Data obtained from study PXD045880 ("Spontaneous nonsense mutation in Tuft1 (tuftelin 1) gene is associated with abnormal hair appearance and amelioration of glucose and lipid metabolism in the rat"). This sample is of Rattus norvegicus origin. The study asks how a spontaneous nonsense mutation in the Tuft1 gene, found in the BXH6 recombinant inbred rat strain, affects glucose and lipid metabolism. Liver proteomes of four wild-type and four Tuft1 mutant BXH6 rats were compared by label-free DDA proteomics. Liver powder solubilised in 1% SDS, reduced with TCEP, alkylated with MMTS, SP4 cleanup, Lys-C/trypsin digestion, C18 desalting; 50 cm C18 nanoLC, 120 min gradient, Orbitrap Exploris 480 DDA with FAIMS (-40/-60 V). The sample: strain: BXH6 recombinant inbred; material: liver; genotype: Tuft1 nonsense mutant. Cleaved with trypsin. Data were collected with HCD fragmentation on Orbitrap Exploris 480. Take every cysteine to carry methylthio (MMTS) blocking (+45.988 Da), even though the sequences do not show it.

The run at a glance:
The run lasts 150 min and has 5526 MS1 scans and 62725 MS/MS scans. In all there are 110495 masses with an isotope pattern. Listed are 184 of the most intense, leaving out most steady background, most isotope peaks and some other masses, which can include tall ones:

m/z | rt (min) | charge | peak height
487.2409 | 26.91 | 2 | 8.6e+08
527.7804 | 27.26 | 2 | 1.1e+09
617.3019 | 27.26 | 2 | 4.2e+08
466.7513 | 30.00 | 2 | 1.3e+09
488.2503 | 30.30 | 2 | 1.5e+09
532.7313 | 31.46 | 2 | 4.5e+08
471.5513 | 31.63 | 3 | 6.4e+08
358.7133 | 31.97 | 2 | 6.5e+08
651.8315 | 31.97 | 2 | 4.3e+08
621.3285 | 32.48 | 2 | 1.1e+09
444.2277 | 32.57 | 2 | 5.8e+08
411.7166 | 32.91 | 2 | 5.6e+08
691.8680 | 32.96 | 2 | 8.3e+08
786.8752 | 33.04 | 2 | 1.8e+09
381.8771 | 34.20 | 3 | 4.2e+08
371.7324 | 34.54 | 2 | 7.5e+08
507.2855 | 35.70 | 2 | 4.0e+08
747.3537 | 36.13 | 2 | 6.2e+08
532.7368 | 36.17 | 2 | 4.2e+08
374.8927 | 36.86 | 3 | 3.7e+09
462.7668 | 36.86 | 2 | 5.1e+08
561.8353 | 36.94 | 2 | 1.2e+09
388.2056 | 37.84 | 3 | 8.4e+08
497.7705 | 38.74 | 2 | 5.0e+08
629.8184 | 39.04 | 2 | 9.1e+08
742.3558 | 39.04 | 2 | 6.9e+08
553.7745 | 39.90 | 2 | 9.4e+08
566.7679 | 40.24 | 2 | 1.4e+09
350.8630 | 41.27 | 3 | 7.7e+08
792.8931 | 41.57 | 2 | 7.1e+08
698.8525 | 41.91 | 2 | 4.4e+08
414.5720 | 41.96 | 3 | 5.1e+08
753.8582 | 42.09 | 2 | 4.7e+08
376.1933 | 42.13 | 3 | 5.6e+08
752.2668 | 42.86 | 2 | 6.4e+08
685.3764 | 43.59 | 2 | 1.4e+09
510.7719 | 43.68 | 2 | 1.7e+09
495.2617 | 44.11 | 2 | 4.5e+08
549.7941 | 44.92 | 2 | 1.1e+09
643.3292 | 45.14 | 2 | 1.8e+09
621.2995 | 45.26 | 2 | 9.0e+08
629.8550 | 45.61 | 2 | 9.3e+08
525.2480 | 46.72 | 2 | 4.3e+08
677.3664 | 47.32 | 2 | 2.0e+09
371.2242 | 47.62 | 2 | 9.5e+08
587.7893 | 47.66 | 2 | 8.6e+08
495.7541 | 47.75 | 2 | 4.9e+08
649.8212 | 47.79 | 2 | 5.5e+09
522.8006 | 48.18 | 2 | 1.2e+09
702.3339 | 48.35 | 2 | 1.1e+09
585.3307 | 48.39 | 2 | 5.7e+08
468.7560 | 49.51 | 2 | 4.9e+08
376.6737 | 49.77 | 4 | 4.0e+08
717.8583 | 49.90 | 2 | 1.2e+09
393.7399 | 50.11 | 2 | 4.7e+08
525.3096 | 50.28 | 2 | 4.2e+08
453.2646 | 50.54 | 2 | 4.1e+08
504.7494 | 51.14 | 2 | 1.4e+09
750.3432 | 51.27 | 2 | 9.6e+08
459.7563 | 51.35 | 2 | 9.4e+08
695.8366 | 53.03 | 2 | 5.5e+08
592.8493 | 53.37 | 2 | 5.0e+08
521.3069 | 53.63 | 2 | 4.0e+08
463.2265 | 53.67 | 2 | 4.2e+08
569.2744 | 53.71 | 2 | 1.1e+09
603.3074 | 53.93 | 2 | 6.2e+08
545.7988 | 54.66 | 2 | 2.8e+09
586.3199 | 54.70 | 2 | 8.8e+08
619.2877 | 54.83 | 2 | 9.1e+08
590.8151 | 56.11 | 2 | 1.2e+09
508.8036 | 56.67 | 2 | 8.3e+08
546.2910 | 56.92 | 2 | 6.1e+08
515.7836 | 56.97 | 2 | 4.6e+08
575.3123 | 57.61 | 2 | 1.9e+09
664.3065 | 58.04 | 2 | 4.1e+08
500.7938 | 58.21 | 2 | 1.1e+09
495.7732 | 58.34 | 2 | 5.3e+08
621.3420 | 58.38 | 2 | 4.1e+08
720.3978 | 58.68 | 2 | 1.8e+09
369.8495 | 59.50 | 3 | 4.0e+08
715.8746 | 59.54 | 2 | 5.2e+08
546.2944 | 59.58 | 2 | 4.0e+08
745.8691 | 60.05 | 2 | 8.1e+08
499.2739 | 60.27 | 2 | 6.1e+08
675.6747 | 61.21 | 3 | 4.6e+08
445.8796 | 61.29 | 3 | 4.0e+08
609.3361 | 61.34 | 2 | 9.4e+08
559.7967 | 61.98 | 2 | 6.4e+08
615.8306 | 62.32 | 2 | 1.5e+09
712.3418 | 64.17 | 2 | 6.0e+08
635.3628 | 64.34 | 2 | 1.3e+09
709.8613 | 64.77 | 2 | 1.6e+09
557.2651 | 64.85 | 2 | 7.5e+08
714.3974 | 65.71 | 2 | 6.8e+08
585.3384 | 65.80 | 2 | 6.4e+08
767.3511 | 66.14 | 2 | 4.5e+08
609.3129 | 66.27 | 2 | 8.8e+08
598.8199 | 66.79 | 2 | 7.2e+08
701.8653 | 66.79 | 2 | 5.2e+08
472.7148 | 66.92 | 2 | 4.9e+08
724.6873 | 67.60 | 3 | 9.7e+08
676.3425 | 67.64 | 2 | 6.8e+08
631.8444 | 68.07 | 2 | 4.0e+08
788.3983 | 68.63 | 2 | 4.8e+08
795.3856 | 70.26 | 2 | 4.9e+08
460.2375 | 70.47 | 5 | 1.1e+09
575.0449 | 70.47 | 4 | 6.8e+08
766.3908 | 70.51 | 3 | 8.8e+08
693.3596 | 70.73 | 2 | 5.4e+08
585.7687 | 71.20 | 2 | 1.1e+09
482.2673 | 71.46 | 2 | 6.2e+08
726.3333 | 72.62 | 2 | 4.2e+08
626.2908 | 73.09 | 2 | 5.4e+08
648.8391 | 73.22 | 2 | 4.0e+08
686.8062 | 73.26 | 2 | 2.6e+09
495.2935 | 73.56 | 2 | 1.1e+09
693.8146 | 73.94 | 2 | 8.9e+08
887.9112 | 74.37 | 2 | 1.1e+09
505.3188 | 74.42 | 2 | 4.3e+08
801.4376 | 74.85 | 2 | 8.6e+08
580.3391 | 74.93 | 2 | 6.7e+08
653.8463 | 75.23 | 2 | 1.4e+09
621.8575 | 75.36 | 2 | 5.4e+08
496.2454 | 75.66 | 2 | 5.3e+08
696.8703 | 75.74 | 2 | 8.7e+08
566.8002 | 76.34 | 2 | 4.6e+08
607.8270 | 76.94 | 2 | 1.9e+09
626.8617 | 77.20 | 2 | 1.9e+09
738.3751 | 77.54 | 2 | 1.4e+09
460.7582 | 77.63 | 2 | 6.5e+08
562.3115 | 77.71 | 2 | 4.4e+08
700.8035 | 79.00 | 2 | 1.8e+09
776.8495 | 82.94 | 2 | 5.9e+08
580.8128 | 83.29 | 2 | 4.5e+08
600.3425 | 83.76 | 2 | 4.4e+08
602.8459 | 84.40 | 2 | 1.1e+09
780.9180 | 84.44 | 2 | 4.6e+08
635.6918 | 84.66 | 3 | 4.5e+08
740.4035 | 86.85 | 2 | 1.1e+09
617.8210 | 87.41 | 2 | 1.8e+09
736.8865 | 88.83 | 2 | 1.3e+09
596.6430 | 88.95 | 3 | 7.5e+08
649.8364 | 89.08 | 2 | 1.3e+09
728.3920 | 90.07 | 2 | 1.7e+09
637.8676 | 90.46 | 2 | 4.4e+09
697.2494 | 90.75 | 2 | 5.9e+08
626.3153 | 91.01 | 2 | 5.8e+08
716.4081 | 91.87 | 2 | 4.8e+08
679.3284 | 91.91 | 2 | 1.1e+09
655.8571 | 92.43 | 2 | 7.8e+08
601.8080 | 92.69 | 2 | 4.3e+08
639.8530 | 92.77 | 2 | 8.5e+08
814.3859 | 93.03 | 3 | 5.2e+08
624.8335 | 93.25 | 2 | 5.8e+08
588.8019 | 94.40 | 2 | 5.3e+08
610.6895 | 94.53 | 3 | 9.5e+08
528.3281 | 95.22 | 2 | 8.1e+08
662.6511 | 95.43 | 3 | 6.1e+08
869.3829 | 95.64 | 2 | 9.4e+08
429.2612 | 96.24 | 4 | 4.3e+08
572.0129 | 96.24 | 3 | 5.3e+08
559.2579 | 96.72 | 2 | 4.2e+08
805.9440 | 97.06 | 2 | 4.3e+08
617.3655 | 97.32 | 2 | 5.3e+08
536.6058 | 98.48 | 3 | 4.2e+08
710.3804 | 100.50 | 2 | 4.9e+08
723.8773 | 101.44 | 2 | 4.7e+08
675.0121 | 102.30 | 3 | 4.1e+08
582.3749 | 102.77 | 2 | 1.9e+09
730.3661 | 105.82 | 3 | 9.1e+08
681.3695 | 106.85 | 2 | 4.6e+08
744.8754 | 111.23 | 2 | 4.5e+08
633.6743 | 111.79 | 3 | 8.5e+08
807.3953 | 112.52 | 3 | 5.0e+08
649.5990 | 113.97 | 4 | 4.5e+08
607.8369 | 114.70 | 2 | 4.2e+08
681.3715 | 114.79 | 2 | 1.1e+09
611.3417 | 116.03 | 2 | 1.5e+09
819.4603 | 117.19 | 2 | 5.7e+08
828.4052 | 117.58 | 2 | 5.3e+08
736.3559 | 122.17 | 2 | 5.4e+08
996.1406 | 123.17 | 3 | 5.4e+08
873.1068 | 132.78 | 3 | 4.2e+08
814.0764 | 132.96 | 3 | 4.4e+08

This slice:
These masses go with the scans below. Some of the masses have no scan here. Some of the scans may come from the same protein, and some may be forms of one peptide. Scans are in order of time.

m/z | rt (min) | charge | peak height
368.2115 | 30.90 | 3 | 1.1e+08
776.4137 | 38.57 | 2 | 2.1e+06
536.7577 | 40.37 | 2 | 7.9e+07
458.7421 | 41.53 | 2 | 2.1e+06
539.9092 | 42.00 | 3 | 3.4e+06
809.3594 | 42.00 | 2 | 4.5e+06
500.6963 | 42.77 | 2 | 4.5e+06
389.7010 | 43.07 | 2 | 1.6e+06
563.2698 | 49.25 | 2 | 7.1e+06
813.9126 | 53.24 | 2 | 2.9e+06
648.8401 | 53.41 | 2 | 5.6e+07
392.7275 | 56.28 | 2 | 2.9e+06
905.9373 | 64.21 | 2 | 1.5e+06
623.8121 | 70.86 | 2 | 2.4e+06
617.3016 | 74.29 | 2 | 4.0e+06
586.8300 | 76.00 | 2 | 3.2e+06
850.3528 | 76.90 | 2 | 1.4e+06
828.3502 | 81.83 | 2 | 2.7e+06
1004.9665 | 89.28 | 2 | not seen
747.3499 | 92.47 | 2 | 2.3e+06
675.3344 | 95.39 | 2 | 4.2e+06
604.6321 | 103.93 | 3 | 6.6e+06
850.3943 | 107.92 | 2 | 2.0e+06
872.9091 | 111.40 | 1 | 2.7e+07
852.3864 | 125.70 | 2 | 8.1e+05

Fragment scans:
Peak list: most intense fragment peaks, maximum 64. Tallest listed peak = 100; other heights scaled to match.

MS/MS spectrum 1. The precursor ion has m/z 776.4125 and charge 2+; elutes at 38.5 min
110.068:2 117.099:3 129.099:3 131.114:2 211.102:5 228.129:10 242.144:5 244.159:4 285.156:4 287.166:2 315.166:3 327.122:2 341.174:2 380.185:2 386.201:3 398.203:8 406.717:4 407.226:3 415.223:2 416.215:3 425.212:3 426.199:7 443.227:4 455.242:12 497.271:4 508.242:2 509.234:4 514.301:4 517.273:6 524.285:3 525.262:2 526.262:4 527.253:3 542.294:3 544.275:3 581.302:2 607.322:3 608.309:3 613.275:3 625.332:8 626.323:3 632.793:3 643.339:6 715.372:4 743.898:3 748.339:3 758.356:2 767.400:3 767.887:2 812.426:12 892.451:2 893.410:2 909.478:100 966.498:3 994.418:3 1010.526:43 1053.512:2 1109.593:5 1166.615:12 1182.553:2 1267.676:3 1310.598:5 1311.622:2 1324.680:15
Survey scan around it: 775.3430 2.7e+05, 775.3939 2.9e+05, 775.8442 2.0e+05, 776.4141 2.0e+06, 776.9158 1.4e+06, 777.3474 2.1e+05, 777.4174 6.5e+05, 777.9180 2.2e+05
Ions assigned: b3 = 285.16 | internal GTGV = 315.17 | b4 = 386.20 | y8-NH3^2+ = 398.20 | y8^2+ = 406.72 | b5-H2O = 425.21 | b5-NH3 = 426.20 | b5 = 443.23 | y9^2+ = 455.24 | a6 = 514.30 | y5 = 517.27 | b6-H2O = 524.29 | b6-NH3 = 525.26 | b6 = 542.29 | b7-H2O = 625.33 | b7 = 643.34 | y7 = 715.37 | prec-H2O^2+ = 767.40 | y8 = 812.43 | y9-NH3 = 892.45 | y9 = 909.48 | y10 = 1010.53 | y11 = 1109.59 | y12 = 1166.62 | y14 = 1324.68
Leading candidate: VQGTGVTPPPTPSGTR
ID confidence: 99%
Lower-ranked matches: nothing close

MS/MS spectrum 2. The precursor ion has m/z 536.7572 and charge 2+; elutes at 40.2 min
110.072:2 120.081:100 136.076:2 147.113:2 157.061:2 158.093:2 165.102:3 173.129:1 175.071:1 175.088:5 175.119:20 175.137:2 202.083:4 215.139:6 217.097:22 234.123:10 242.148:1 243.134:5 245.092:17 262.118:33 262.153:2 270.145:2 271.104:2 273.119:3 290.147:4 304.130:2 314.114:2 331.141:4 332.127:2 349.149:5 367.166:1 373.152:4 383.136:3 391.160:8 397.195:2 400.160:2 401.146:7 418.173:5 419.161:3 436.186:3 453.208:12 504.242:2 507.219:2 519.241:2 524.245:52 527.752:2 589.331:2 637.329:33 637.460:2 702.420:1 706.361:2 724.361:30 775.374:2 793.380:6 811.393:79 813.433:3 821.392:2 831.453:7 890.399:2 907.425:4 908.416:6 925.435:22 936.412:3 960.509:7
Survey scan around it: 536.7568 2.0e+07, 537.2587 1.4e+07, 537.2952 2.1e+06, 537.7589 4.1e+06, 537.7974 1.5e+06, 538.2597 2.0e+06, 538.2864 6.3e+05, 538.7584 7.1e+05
Ions assigned: imm. F = 120.08 | imm. Y = 136.08 | internal SS-H2O = 157.06 | y1-NH3 = 158.09 | internal SS = 175.07 | y1 = 175.12 | internal NS = 202.08 | a2 = 234.12 | b2-NH3 = 245.09 | b2 = 262.12 | y2-NH3 = 273.12 | y2 = 290.15 | b3-H2O = 331.14 | b3-NH3 = 332.13 | b3 = 349.15 | y7-H2O^2+ = 397.20 | b4-H2O = 418.17 | b4 = 436.19 | y3 = 453.21 | y4-NH3 = 507.22 | y4 = 524.25 | prec-H2O^2+ = 527.75 | y5 = 637.33 | y6 = 724.36 | y7-H2O = 793.38 | y7 = 811.39 | y8-H2O = 907.43 | y8-NH3 = 908.42 | y8 = 925.44
Leading candidate: FNSSIAYDR
ID confidence: 99%
Lower-ranked matches: nothing close

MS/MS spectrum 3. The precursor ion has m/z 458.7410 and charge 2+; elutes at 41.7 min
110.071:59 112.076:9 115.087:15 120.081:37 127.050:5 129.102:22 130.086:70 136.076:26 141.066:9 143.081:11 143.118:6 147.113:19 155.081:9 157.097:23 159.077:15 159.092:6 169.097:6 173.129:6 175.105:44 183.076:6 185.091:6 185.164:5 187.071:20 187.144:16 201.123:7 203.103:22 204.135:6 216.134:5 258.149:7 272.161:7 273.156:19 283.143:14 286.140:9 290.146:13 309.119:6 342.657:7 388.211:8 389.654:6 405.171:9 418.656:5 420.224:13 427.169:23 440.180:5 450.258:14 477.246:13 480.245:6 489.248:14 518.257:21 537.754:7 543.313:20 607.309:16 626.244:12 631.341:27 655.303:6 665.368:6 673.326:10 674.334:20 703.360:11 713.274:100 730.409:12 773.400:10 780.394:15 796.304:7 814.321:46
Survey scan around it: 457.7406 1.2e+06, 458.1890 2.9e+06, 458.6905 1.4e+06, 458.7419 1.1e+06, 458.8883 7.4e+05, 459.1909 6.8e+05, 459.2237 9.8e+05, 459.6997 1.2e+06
Ions assigned: a2 = 159.08 | b2 = 187.07 | b3 = 286.14 | y2 = 290.15 | y3 = 405.17 | y4 = 518.26 | y5 = 631.34 | y6 = 730.41
Leading candidate: GEVLLDDR
ID confidence: 90%
Lower-ranked matches: nothing close

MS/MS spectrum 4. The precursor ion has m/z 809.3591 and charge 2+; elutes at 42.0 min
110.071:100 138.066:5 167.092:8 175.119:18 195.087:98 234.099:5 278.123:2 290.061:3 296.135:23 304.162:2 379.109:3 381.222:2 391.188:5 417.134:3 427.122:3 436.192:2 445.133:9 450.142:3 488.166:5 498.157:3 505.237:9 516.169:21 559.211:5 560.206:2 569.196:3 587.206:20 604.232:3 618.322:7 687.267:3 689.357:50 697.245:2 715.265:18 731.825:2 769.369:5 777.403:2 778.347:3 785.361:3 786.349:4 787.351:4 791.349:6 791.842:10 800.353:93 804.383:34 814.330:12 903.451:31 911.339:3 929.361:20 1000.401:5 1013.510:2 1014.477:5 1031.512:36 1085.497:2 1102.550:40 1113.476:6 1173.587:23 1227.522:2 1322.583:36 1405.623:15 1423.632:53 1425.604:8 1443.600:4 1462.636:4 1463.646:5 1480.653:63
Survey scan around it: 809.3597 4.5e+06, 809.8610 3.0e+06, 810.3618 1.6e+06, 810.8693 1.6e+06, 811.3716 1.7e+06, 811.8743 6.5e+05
Ions assigned: imm. H = 110.07 | a2 = 167.09 | y1 = 175.12 | b2 = 195.09 | b3-H2O = 278.12 | b3 = 296.14 | y2 = 304.16 | internal GTCA = 379.11 | a4 = 417.13 | b4-H2O = 427.12 | b4 = 445.13 | b5-H2O = 498.16 | y4 = 505.24 | b5 = 516.17 | a6 = 559.21 | b6-H2O = 569.20 | b6 = 587.21 | y5 = 618.32 | a7 = 687.27 | y6 = 689.36 | b7 = 715.27 | y14-H2O^2+ = 731.83 | y7-NH3 = 787.35 | prec-H2O^2+ = 800.35 | y7 = 804.38 | b8 = 814.33 | y8 = 903.45 | b9 = 929.36 | b10 = 1000.40 | y9-H2O = 1013.51 | y9-NH3 = 1014.48 | y9 = 1031.51 | y10 = 1102.55 | b11 = 1113.48 | y11 = 1173.59 | b12 = 1227.52 | y12 = 1322.58 | y13-H2O = 1405.62 | y13 = 1423.63 | b14 = 1443.60 | y14-H2O = 1462.64 | y14-H2O 13C = 1463.65 | y14 = 1480.65
Leading candidate: HGTCAAQVDALNSER
ID confidence: 99%
Lower-ranked matches: nothing close

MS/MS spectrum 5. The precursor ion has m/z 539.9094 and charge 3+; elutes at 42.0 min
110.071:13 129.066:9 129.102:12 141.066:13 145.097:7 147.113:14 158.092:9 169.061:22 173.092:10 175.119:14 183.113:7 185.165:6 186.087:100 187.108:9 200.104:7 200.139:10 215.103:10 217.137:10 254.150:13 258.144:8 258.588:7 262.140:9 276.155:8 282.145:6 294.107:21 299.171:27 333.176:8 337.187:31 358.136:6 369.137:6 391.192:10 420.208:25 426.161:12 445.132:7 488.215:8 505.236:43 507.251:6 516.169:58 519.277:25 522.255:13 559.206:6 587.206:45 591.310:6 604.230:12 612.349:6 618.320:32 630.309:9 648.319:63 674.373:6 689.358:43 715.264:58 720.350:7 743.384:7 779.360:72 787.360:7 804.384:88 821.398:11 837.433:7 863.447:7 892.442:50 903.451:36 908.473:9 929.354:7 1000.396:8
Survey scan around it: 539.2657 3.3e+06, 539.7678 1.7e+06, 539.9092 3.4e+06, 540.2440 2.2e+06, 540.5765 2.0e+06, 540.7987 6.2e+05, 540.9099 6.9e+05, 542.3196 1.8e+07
Same neutral mass as scan 4, in a different charge state and at about the same time. Recurring here: that scan's b9, b10, y1, y4, y5, y6, y7 and y8.
Ions assigned: imm. H = 110.07 | y1-NH3 = 158.09 | y1 = 175.12 | internal VD-CO = 187.11 | internal AQ = 200.10 | internal VD = 215.10 | b5^2+ = 258.59 | b6^2+ = 294.11 | internal AQV = 299.17 | b7^2+ = 358.14 | y3 = 391.19 | b4 = 445.13 | y4 = 505.24 | y9-H2O^2+ = 507.25 | b5 = 516.17 | b6 = 587.21 | y5 = 618.32 | y6 = 689.36 | b7 = 715.26 | y7-NH3 = 787.36 | y7 = 804.38 | y8 = 903.45 | b9 = 929.35 | b10 = 1000.40
Leading candidate: HGTCAAQVDALNSER
ID confidence: 99%
Lower-ranked matches: nothing close

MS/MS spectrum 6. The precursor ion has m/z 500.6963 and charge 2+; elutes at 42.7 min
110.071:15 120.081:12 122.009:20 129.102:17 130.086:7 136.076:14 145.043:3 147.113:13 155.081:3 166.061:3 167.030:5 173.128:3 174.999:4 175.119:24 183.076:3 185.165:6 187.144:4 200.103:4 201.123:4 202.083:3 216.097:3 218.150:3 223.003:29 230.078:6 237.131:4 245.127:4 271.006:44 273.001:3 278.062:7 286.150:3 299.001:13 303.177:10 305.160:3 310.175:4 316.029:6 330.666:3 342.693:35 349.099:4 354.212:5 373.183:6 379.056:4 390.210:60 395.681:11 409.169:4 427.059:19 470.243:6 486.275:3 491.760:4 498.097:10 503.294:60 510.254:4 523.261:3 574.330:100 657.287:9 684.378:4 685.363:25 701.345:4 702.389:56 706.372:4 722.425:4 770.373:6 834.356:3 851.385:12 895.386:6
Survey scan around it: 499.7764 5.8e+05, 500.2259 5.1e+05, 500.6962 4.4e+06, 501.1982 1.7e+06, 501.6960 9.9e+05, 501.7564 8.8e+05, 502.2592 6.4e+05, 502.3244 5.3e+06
Ions assigned: a1 = 122.01 | internal LS-CO = 173.13 | y1 = 175.12 | internal QA = 200.10 | internal LS = 201.12 | internal SQ = 216.10 | a2 = 271.01 | internal CQ = 278.06 | y2-NH3 = 286.15 | b2 = 299.00 | y2 = 303.18 | y6-H2O^2+ = 342.69 | internal CQA = 349.10 | y3-NH3 = 373.18 | y3 = 390.21 | b3 = 427.06 | b4 = 498.10 | y4 = 503.29 | y5 = 574.33 | y6-H2O = 684.38 | y6-NH3 = 685.36 | y6 = 702.39 | y7-NH3 = 834.36 | y7 = 851.39
Leading candidate: CCQALSQR
ID confidence: 99%
Lower-ranked matches: nothing close

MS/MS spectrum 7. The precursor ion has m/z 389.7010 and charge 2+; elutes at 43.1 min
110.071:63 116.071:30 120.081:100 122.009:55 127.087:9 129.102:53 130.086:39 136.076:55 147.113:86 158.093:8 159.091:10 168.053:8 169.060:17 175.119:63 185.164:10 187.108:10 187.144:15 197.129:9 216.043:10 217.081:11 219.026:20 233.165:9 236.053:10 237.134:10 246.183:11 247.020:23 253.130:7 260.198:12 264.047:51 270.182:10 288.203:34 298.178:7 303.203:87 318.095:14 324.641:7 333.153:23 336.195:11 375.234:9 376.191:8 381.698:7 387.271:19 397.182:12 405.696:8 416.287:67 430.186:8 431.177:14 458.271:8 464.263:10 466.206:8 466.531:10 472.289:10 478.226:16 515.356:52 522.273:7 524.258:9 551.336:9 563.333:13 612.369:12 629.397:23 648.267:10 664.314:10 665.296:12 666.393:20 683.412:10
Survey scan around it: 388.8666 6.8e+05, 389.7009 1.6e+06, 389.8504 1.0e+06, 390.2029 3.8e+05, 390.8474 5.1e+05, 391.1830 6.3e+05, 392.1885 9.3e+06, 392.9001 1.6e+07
Ions assigned: a1 = 122.01 | y1-H2O = 129.10 | y1-NH3 = 130.09 | y1 = 147.11 | a2 = 236.05 | y2 = 246.18 | b2-NH3 = 247.02 | b2 = 264.05 | internal VIG = 270.18 | y3 = 303.20 | y4 = 416.29 | y5 = 515.36 | y6-NH3 = 612.37 | y6 = 629.40
Leading candidate: CNVIGVK
ID confidence: 99%
Lower-ranked matches: nothing close

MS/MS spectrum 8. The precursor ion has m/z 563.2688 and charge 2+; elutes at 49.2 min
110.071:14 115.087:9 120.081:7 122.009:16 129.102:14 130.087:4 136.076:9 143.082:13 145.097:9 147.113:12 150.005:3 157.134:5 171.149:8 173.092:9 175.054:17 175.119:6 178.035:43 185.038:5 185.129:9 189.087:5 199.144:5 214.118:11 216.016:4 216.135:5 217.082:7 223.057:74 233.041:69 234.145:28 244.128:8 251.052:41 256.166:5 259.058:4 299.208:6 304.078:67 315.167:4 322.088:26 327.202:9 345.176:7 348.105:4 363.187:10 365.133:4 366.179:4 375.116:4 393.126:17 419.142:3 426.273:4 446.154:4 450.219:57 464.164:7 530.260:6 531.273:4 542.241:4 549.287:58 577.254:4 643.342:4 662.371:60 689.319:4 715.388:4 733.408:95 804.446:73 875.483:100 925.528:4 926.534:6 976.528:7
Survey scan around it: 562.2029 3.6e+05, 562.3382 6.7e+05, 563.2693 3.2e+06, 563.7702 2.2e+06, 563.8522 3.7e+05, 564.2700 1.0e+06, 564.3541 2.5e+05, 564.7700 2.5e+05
Ions assigned: no ion series assigned
Leading candidate: no confident match

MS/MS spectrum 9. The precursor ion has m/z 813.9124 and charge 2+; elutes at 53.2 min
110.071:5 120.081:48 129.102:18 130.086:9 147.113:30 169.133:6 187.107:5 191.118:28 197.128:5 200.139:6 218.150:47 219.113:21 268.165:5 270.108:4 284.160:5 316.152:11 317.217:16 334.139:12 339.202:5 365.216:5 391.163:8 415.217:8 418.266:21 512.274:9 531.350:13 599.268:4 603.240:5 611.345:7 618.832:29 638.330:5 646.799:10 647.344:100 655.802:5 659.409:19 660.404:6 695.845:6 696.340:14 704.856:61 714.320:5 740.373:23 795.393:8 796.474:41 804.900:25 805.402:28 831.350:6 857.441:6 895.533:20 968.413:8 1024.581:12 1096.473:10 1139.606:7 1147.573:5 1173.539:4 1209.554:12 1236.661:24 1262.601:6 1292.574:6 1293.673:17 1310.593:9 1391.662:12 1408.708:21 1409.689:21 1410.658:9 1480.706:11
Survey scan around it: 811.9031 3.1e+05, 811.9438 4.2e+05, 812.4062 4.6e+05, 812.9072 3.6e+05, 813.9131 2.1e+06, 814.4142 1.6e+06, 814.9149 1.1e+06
Ions assigned: imm. H = 110.07 | imm. F = 120.08 | y1-H2O = 129.10 | y1-NH3 = 130.09 | y1 = 147.11 | a2 = 191.12 | y2-H2O = 200.14 | y2 = 218.15 | b2 = 219.11 | internal DGP = 270.11 | y3 = 317.22 | b3 = 334.14 | b4 = 391.16 | y4 = 418.27 | y5 = 531.35 | b6 = 603.24 | y11^2+ = 618.83 | y12-H2O^2+ = 638.33 | b12-H2O^2+ = 646.80 | y12^2+ = 647.34 | b12^2+ = 655.80 | y6 = 659.41 | y13-H2O^2+ = 695.85 | b13-H2O^2+ = 696.34 | y13^2+ = 704.86 | y14^2+ = 740.37 | y7 = 796.47 | prec-H2O^2+ = 804.90 | prec-NH3^2+ = 805.40 | b8 = 831.35 | y8 = 895.53 | b9 = 968.41 | y9 = 1024.58 | b10 = 1096.47 | y10 = 1139.61 | b11 = 1209.55 | y11 = 1236.66 | y12 = 1293.67 | b12 = 1310.59 | b13-H2O = 1391.66 | y13 = 1408.71 | b14 = 1480.71
Leading candidate: FADGPDEVHQLTVAK
ID confidence: 99%
Lower-ranked matches: nothing close

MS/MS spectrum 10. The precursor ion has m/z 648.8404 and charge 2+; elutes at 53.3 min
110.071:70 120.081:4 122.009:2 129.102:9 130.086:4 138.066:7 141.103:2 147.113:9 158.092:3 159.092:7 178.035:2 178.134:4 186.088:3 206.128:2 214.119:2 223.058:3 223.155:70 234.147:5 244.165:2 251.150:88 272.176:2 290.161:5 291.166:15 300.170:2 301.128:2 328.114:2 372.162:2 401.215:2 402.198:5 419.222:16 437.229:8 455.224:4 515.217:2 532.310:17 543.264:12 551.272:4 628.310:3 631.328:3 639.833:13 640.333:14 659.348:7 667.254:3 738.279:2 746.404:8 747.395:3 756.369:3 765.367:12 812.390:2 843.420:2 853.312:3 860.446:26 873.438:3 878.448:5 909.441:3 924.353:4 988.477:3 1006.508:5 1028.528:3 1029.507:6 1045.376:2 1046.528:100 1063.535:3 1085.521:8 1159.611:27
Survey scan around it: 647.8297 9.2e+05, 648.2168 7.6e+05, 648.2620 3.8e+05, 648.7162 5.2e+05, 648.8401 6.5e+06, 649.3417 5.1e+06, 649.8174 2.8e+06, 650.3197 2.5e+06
Ions assigned: imm. H = 110.07 | y1-H2O = 129.10 | y1-NH3 = 130.09 | y1 = 147.11 | internal QG-CO = 158.09 | imm. W = 159.09 | internal QG = 186.09 | internal NV = 214.12 | a2 = 223.16 | y2 = 234.15 | b2 = 251.15 | internal LW-CO = 272.18 | y3 = 291.17 | internal LW = 300.17 | internal WN = 301.13 | y4-H2O = 401.22 | y4-NH3 = 402.20 | y4 = 419.22 | b3 = 437.23 | y5 = 532.31 | b4 = 551.27 | prec-H2O^2+ = 639.83 | prec-H2O^2+ 13C = 640.33 | y7 = 746.40 | b6 = 765.37 | y8-NH3 = 843.42 | y8 = 860.45 | b7 = 878.45 | b8 = 1006.51 | y9-NH3 = 1029.51 | y9 = 1046.53 | b9 = 1063.54 | y10 = 1159.61
Leading candidate: HLWNVDLQGSK
ID confidence: 99%
Lower-ranked matches: nothing close

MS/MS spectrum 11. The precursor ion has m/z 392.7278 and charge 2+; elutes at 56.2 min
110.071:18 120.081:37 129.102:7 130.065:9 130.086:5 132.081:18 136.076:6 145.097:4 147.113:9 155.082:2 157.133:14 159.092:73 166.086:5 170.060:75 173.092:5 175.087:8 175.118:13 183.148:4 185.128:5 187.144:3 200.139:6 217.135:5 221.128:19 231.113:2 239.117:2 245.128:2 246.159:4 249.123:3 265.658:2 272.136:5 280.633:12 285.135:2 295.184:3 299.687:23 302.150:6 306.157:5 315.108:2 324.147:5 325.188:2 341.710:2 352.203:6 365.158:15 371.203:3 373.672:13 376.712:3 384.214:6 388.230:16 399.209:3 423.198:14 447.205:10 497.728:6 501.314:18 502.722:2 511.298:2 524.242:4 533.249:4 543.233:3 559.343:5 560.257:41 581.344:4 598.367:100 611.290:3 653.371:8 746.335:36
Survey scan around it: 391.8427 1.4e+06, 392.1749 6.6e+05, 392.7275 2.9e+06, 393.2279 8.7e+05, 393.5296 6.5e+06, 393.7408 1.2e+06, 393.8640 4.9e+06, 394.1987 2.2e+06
Ions assigned: imm. W = 159.09 | y1 = 175.12 | y2 = 246.16 | y6^2+ = 299.69 | y4-NH3 = 371.20 | prec-NH3^2+ = 384.21 | y4 = 388.23 | y5 = 501.31 | y6-NH3 = 581.34 | y6 = 598.37
Leading candidate: WPLAAAR
ID confidence: 95%
Lower-ranked matches: nothing close

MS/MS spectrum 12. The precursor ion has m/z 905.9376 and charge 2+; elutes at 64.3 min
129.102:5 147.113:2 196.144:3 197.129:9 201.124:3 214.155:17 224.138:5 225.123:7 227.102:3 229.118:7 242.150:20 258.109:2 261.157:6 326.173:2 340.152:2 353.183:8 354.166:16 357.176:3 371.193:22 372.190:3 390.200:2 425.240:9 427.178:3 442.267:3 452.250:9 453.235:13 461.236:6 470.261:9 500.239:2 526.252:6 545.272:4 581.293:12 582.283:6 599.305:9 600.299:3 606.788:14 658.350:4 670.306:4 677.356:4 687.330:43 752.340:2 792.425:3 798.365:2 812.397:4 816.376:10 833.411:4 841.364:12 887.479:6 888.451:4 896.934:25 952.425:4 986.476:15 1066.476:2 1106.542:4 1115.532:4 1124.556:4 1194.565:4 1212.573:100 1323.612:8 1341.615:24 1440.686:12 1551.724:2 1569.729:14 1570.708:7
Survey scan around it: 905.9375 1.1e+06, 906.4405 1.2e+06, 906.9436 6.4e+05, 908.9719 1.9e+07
Ions assigned: y1-H2O = 129.10 | y1 = 147.11 | internal EV-CO = 201.12 | a2 = 214.16 | b2-H2O = 224.14 | b2-NH3 = 225.12 | internal EP = 227.10 | internal EV = 229.12 | b2 = 242.15 | y2 = 261.16 | internal VEP = 326.17 | b3-H2O = 353.18 | b3-NH3 = 354.17 | b3 = 371.19 | y3-H2O = 372.19 | y3 = 390.20 | a4 = 442.27 | b4-H2O = 452.25 | b4-NH3 = 453.24 | y4 = 461.24 | b4 = 470.26 | internal PEGLE = 526.25 | b5-H2O = 581.29 | b5 = 599.31 | y11^2+ = 606.79 | y6-NH3 = 670.31 | y6 = 687.33 | y7-H2O = 798.37 | y7 = 816.38 | prec-H2O^2+ = 896.93 | y9 = 986.48 | b10-H2O = 1106.54 | b10 = 1124.56 | y11-H2O = 1194.57 | y11 = 1212.57 | y12-H2O = 1323.61 | y12 = 1341.62 | y13 = 1440.69 | y14-H2O = 1551.72 | y14 = 1569.73
Leading candidate: QLEVEPEGLEPEAENK
ID confidence: 99%
Lower-ranked matches: nothing close

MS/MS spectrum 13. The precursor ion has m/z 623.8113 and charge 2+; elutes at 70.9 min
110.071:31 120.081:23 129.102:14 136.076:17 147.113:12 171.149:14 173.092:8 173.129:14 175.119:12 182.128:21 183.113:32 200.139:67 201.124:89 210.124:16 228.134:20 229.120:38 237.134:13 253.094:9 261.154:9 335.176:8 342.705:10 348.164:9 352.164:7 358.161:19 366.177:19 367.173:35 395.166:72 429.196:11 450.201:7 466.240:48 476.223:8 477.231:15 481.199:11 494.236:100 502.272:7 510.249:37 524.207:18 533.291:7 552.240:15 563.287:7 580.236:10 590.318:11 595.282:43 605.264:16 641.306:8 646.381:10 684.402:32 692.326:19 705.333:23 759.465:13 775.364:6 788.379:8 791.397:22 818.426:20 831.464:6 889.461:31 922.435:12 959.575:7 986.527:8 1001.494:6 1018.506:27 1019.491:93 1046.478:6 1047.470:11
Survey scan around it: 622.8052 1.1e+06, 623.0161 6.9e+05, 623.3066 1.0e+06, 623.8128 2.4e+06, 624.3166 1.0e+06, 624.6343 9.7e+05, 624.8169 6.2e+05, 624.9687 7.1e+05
Ions assigned: y1-H2O = 129.10 | y1 = 147.11 | a2 = 201.12 | b2 = 229.12 | y2 = 261.15 | b3 = 358.16 | b4 = 429.20 | y4 = 477.23 | y5 = 590.32 | y6 = 705.33 | y7 = 818.43 | y8 = 889.46 | y9 = 1018.51
Leading candidate: DLEALDLSENK
ID confidence: 99%
Lower-ranked matches: nothing close

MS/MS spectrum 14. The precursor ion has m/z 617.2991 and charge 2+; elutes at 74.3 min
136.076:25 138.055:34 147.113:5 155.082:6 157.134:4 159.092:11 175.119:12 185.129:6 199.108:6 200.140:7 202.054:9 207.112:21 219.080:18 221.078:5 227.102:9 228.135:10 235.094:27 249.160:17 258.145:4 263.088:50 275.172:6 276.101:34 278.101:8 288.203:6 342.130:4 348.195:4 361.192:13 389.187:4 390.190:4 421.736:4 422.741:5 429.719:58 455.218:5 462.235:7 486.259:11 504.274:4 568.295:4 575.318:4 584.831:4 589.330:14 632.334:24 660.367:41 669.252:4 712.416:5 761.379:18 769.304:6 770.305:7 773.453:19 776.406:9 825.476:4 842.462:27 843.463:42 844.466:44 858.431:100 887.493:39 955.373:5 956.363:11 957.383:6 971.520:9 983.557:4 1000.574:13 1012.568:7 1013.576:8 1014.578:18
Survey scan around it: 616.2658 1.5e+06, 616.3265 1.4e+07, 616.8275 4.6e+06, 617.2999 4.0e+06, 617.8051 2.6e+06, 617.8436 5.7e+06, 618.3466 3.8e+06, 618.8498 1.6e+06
Ions assigned: y1 = 175.12 | a2 = 235.09 | b2 = 263.09 | y2 = 288.20 | y8^2+ = 429.72 | b4-H2O = 455.22 | y9^2+ = 486.26 | y4 = 504.27 | y5 = 575.32 | y6 = 632.33 | y7 = 761.38 | y8 = 858.43 | y9 = 971.52
Leading candidate: CLLPEGASELR
ID confidence: 90%
Lower-ranked matches: nothing close
Apparently also in the isolation window: AM(ox)GLPEDLIQK, 2+, precursor 615.83. Ions: y1 = 147.11 | b2 = 219.08 | y2 = 275.17 | b3 = 276.10 | b4 = 389.19 | y7 = 842.46 | y9 = 1012.57

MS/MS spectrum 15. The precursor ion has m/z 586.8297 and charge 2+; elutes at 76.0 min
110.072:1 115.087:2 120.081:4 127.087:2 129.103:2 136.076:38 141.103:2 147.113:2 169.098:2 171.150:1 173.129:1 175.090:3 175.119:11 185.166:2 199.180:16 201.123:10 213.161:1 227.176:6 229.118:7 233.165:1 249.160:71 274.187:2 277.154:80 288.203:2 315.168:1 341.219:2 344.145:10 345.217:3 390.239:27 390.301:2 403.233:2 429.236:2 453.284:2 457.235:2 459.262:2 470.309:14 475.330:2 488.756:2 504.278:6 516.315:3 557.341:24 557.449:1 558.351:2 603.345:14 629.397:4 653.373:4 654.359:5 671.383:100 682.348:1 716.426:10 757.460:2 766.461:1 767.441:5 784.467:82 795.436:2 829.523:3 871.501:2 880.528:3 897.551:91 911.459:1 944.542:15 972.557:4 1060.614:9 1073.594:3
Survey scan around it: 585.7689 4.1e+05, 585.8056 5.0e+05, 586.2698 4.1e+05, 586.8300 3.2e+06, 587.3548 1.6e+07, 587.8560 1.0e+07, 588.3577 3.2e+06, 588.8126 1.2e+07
Ions assigned: y1 = 175.12 | a2 = 201.12 | b2 = 229.12 | y2 = 288.20 | b3 = 344.15 | a4 = 429.24 | b4 = 457.24 | y4 = 504.28 | y5 = 603.35 | y6 = 716.43 | y7 = 829.52 | y8 = 944.54 | y9 = 1073.59
Leading candidate: VEDLIVSELR
ID confidence: 90%
Lower-ranked matches: nothing close

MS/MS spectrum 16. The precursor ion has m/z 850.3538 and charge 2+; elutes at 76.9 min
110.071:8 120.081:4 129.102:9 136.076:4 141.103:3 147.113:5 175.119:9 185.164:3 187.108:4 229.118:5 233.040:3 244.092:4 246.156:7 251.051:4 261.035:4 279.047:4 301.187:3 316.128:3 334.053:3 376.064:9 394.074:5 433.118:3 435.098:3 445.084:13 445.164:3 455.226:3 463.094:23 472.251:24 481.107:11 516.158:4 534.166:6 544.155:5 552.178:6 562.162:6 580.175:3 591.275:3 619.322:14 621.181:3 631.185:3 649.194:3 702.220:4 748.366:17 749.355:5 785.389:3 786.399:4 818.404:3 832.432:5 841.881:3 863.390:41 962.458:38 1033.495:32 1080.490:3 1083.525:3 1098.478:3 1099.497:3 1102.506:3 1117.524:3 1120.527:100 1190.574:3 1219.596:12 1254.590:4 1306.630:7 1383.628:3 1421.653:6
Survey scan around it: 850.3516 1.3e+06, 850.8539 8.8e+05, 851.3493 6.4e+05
Ions assigned: imm. F = 120.08 | y1 = 175.12 | internal SV = 187.11 | y2 = 246.16 | a2 = 251.05 | b2-H2O = 261.04 | b2 = 279.05 | b3-H2O = 376.06 | b3 = 394.07 | y4-NH3 = 455.23 | b4-H2O = 463.09 | y4 = 472.25 | b4 = 481.11 | a5 = 552.18 | b5-H2O = 562.16 | b5 = 580.18 | y5 = 619.32 | b6-H2O = 649.19 | y6 = 748.37 | y7 = 863.39 | y8 = 962.46 | y9 = 1033.50 | y10 = 1120.53 | y11 = 1219.60 | y12 = 1306.63 | y13 = 1421.65
Leading candidate: ECDSVSAVDEFPEAR
ID confidence: 99%
Lower-ranked matches: nothing close

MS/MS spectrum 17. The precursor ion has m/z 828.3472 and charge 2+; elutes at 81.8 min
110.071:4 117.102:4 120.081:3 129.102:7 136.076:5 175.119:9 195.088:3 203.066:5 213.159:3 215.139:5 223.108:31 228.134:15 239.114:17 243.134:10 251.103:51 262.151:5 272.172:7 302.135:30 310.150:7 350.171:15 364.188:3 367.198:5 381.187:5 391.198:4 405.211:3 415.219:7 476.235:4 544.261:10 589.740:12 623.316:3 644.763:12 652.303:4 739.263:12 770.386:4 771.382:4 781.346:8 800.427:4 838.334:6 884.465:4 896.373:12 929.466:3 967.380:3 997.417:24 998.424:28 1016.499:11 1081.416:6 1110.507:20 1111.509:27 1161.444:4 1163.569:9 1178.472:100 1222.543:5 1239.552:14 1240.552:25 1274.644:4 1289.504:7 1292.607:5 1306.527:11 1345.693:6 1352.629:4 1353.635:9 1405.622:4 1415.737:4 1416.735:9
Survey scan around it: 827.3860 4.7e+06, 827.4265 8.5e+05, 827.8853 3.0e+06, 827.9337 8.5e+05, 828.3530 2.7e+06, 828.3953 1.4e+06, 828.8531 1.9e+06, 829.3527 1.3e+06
Ions assigned: imm. Y = 136.08 | y1 = 175.12 | a2 = 223.11 | internal VQ = 228.13 | b2 = 251.10 | b3 = 350.17 | internal YVQ = 391.20 | y9^2+ = 589.74 | y10-H2O^2+ = 644.76 | y5 = 739.26 | y6 = 838.33 | y7 = 967.38 | y8 = 1081.42 | y9-NH3 = 1161.44 | y9 = 1178.47 | y10-NH3 = 1289.50 | y10 = 1306.53
Leading candidate: SYVQPNEVCNWDR
ID confidence: 90%
Lower-ranked matches: nothing close

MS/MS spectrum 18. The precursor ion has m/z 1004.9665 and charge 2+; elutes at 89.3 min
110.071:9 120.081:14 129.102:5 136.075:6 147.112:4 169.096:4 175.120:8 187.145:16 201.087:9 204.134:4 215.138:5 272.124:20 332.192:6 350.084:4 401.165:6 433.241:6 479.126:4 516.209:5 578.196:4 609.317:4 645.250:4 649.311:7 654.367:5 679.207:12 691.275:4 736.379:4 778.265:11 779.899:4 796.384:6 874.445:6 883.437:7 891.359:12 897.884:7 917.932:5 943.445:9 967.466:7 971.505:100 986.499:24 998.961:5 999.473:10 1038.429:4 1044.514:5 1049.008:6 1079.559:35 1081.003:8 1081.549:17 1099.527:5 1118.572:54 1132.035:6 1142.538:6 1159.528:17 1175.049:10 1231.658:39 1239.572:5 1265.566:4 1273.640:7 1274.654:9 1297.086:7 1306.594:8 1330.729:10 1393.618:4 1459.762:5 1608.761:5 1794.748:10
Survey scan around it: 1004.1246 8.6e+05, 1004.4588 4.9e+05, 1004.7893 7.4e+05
Ions assigned: imm. H = 110.07 | imm. F = 120.08 | imm. Y = 136.08 | y1 = 175.12 | b2 = 201.09 | b3 = 272.12 | internal AEC = 350.08 | b4 = 401.17 | internal EAEC = 479.13 | y5 = 654.37 | b6 = 679.21 | b7 = 778.27 | y13-NH3^2+ = 796.38 | y7 = 874.45 | b8 = 891.36 | y8 = 971.51 | b9 = 1038.43 | y9 = 1118.57 | y10 = 1231.66 | y11 = 1330.73 | y12 = 1459.76 | y13 = 1608.76
Leading candidate: AEAECEVLFPGYTHLQR
ID confidence: 99%
Lower-ranked matches: nothing close

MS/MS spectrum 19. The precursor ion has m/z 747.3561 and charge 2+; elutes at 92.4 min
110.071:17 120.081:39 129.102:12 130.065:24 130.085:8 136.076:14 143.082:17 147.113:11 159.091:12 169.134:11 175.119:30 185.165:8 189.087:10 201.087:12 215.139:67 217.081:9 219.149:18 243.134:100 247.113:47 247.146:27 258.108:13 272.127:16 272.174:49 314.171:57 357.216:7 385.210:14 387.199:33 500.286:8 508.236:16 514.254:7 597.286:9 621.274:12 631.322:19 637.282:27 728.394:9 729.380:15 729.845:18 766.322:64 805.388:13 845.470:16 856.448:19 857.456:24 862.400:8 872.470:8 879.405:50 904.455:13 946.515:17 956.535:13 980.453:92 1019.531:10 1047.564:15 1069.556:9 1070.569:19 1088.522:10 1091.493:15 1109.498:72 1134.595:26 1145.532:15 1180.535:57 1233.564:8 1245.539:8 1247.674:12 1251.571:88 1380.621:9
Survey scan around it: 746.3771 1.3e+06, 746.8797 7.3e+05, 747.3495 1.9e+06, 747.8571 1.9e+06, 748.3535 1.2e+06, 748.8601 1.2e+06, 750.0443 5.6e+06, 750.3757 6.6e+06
Ions assigned: internal AA = 143.08 | y1 = 175.12 | internal EA = 201.09 | a2 = 215.14 | b2 = 243.13 | internal EAA = 272.13 | b3 = 314.17 | a4 = 357.22 | b4 = 385.21 | y4 = 508.24 | b5 = 514.25 | b6-H2O = 597.29 | y5 = 637.28 | y6 = 766.32 | y7 = 879.41 | y8 = 980.45 | y9-H2O = 1091.49 | y9 = 1109.50 | y10 = 1180.54 | y11-H2O = 1233.56 | y11 = 1251.57 | y12 = 1380.62
Leading candidate: LEAAETLEECALR
ID confidence: 99%
Lower-ranked matches: nothing close

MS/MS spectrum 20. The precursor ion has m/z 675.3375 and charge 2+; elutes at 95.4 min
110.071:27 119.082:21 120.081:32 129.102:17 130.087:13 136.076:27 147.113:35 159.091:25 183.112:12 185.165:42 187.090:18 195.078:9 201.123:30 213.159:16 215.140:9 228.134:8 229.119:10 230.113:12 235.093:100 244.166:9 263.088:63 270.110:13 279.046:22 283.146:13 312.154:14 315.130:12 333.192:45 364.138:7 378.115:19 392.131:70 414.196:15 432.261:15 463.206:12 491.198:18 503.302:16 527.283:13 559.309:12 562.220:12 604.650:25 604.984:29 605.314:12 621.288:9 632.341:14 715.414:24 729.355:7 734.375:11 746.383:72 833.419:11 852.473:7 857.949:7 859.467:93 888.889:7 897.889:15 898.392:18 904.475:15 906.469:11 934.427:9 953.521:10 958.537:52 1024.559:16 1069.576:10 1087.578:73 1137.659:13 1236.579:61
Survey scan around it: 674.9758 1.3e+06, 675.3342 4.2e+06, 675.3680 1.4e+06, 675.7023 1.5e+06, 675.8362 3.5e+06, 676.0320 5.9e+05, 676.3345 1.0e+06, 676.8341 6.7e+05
Ions assigned: y1-H2O = 129.10 | y1-NH3 = 130.09 | y1 = 147.11 | imm. W = 159.09 | internal EV-CO = 201.12 | internal IN = 228.13 | internal EV = 229.12 | a2 = 235.09 | b2 = 263.09 | internal CE = 279.05 | internal NEA = 315.13 | y2 = 333.19 | a3 = 364.14 | internal CEV = 378.12 | b3 = 392.13 | internal NEAV = 414.20 | y3 = 432.26 | a4 = 463.21 | b4 = 491.20 | y4 = 503.30 | y5 = 632.34 | y6-NH3 = 729.36 | y6 = 746.38 | y7 = 859.47 | y8 = 958.54 | y9-H2O = 1069.58 | y9 = 1087.58 | y10 = 1236.58
Leading candidate: ICEVINEAVWK
ID confidence: 99%
Lower-ranked matches: nothing close
Apparently also in the isolation window: VLPGDYEILATHPTWALK, 3+, precursor 675.37. Ions: b2 = 213.16 | y6 = 715.41 | y7 = 852.47 | y8 = 953.52 | y9 = 1024.56

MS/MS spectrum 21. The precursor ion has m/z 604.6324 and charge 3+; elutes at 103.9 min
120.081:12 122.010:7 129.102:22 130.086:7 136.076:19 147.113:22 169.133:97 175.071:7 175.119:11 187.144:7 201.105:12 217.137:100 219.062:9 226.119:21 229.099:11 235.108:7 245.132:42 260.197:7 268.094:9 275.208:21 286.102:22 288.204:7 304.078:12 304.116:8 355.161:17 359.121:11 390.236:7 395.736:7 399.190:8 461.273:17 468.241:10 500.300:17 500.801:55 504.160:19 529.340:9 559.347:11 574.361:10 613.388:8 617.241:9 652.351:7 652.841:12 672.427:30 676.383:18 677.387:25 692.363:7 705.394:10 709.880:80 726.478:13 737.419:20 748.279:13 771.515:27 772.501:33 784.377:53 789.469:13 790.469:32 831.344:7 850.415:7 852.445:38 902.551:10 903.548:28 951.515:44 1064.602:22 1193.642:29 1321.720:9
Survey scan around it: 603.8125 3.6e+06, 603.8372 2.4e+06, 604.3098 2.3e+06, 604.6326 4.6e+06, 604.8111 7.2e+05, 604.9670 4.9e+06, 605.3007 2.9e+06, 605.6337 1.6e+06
Ions assigned: y1-H2O = 129.10 | y1-NH3 = 130.09 | imm. Y = 136.08 | y1 = 147.11 | a2 = 217.14 | internal PQ = 226.12 | b2 = 245.13 | y2 = 275.21 | internal PQE = 355.16 | y3 = 390.24 | y4 = 461.27 | internal CPQE = 504.16 | y5 = 574.36 | y11-H2O^2+ = 652.35 | y11-NH3^2+ = 652.84 | y12^2+ = 709.88 | y6 = 737.42 | b6 = 748.28 | y13^2+ = 784.38 | y7 = 852.45 | y8 = 951.52 | y9 = 1064.60 | y10 = 1193.64
Leading candidate: LMCPQEIVDYIADKK
ID confidence: 99%
Lower-ranked matches: nothing close

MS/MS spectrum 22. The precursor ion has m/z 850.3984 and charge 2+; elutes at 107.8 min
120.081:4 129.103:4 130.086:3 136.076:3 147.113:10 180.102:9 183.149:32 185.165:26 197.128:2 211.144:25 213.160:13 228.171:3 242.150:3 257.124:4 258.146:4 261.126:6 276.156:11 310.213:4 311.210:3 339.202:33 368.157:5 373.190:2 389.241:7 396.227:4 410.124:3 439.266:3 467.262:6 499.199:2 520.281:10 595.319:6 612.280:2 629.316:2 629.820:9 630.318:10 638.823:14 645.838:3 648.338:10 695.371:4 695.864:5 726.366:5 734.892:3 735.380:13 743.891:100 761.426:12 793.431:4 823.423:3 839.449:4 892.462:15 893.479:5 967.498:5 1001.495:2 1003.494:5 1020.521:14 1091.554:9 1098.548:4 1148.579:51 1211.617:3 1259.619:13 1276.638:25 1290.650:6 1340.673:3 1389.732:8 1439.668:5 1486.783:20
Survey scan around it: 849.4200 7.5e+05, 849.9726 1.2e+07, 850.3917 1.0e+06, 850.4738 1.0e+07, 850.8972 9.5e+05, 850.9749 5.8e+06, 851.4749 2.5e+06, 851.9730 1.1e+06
Ions assigned: y1-H2O = 129.10 | y1-NH3 = 130.09 | imm. Y = 136.08 | y1 = 147.11 | b2-CH4SO = 197.13 | b2 = 261.13 | b3 = 410.12 | y11^2+ = 645.84 | y7 = 823.42 | y11 = 1290.65 | y12 = 1439.67
Leading candidate: LM(ox)CPQEIVDYIADK
ID confidence: 90%
Lower-ranked matches: nothing close
Apparently also in the isolation window: IVPLQGAQMLQMLEK, 2+, precursor 849.97. Ions: b2 = 213.16 | y2 = 276.16 | b3 = 310.21 | y3 = 389.24 | y4 = 520.28 | y5 = 648.34 | y6 = 761.43 | y7 = 892.46 | y8 = 1020.52 | y9 = 1091.55 | y10 = 1148.58 | y11 = 1276.64 | y12 = 1389.73 | y13 = 1486.78

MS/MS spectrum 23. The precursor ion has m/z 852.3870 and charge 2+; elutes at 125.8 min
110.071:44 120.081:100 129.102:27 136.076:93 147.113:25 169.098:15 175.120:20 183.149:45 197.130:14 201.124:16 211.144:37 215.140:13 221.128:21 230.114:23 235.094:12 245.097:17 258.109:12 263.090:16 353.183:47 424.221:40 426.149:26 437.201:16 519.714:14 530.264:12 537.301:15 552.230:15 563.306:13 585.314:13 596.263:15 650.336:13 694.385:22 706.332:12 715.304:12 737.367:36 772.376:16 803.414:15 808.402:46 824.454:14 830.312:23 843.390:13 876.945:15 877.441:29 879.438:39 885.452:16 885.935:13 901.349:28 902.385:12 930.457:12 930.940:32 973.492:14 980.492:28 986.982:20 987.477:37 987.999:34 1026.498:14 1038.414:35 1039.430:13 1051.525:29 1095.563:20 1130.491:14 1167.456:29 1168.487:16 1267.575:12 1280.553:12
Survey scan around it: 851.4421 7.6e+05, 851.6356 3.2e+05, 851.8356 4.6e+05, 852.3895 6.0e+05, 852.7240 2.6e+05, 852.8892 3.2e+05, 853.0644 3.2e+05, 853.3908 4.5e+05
Ions assigned: imm. H = 110.07 | imm. Y = 136.08 | y1 = 175.12 | a2 = 197.13 | b3 = 353.18 | b4 = 424.22 | y3 = 437.20 | y8^2+ = 519.71 | b5 = 537.30 | y4 = 552.23 | b7 = 803.41 | y6 = 830.31 | prec-H2O^2+ = 843.39 | y7 = 901.35 | y8 = 1038.41 | y9 = 1167.46 | b11 = 1267.58 | y10 = 1280.55
Leading candidate: (pyro)-QIQALEHAYDDLCR
ID confidence: 99%
Lower-ranked matches: nothing close

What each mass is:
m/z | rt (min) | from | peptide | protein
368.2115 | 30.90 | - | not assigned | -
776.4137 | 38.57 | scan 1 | VQGTGVTPPPTPSGTR | Pdxdc1
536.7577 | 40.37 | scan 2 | FNSSIAYDR | Asl
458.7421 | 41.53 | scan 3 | GEVLLDDR | Pars2
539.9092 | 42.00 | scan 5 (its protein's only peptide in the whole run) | HGTCAAQVDALNSER | Rnaset2 (rests on one peptide)
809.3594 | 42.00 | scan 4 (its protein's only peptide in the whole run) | HGTCAAQVDALNSER | Rnaset2 (rests on one peptide)
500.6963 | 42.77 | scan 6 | CCQALSQR | Mtx2
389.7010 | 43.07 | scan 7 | CNVIGVK | Rhot1
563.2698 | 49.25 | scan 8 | not assigned | -
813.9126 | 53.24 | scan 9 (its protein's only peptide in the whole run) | FADGPDEVHQLTVAK | Similar to acetyl-coA dehydrogenase-related (111.6 kD) (5G231) (Predicted) (A6J1D4) (rests on one peptide)
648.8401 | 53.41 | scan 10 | HLWNVDLQGSK | Asl
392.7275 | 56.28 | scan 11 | WPLAAAR | Cd47
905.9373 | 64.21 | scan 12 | QLEVEPEGLEPEAENK | Lonp1
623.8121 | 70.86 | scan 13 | DLEALDLSENK | Tbce
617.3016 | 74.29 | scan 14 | CLLPEGASELR | Rnpep
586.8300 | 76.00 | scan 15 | VEDLIVSELR | Impa2
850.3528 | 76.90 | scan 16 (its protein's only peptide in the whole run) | ECDSVSAVDEFPEAR | Otud4 (rests on one peptide)
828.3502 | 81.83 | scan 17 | SYVQPNEVCNWDR | Myadm
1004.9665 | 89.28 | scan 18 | AEAECEVLFPGYTHLQR | Asl
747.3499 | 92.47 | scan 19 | LEAAETLEECALR | Klc4
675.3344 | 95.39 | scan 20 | ICEVINEAVWK | Tpp2
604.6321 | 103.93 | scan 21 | LMCPQEIVDYIADKK | Ndufab1
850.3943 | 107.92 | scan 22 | LM(ox)CPQEIVDYIADK | Ndufab1
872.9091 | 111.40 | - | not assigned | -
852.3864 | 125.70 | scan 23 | (pyro)-QIQALEHAYDDLCR | Atg7

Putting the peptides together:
- Scans 2, 10 and 18: 3 peptides of Argininosuccinate lyase (Asl, P20673). These scans cover residues 24-43 and 147-163 of its 461 residues.
- Scans 21 and 22: 2 peptides of Acyl carrier protein (Ndufab1, A6I8V9). These scans cover residues 138-152 of its 156 residues.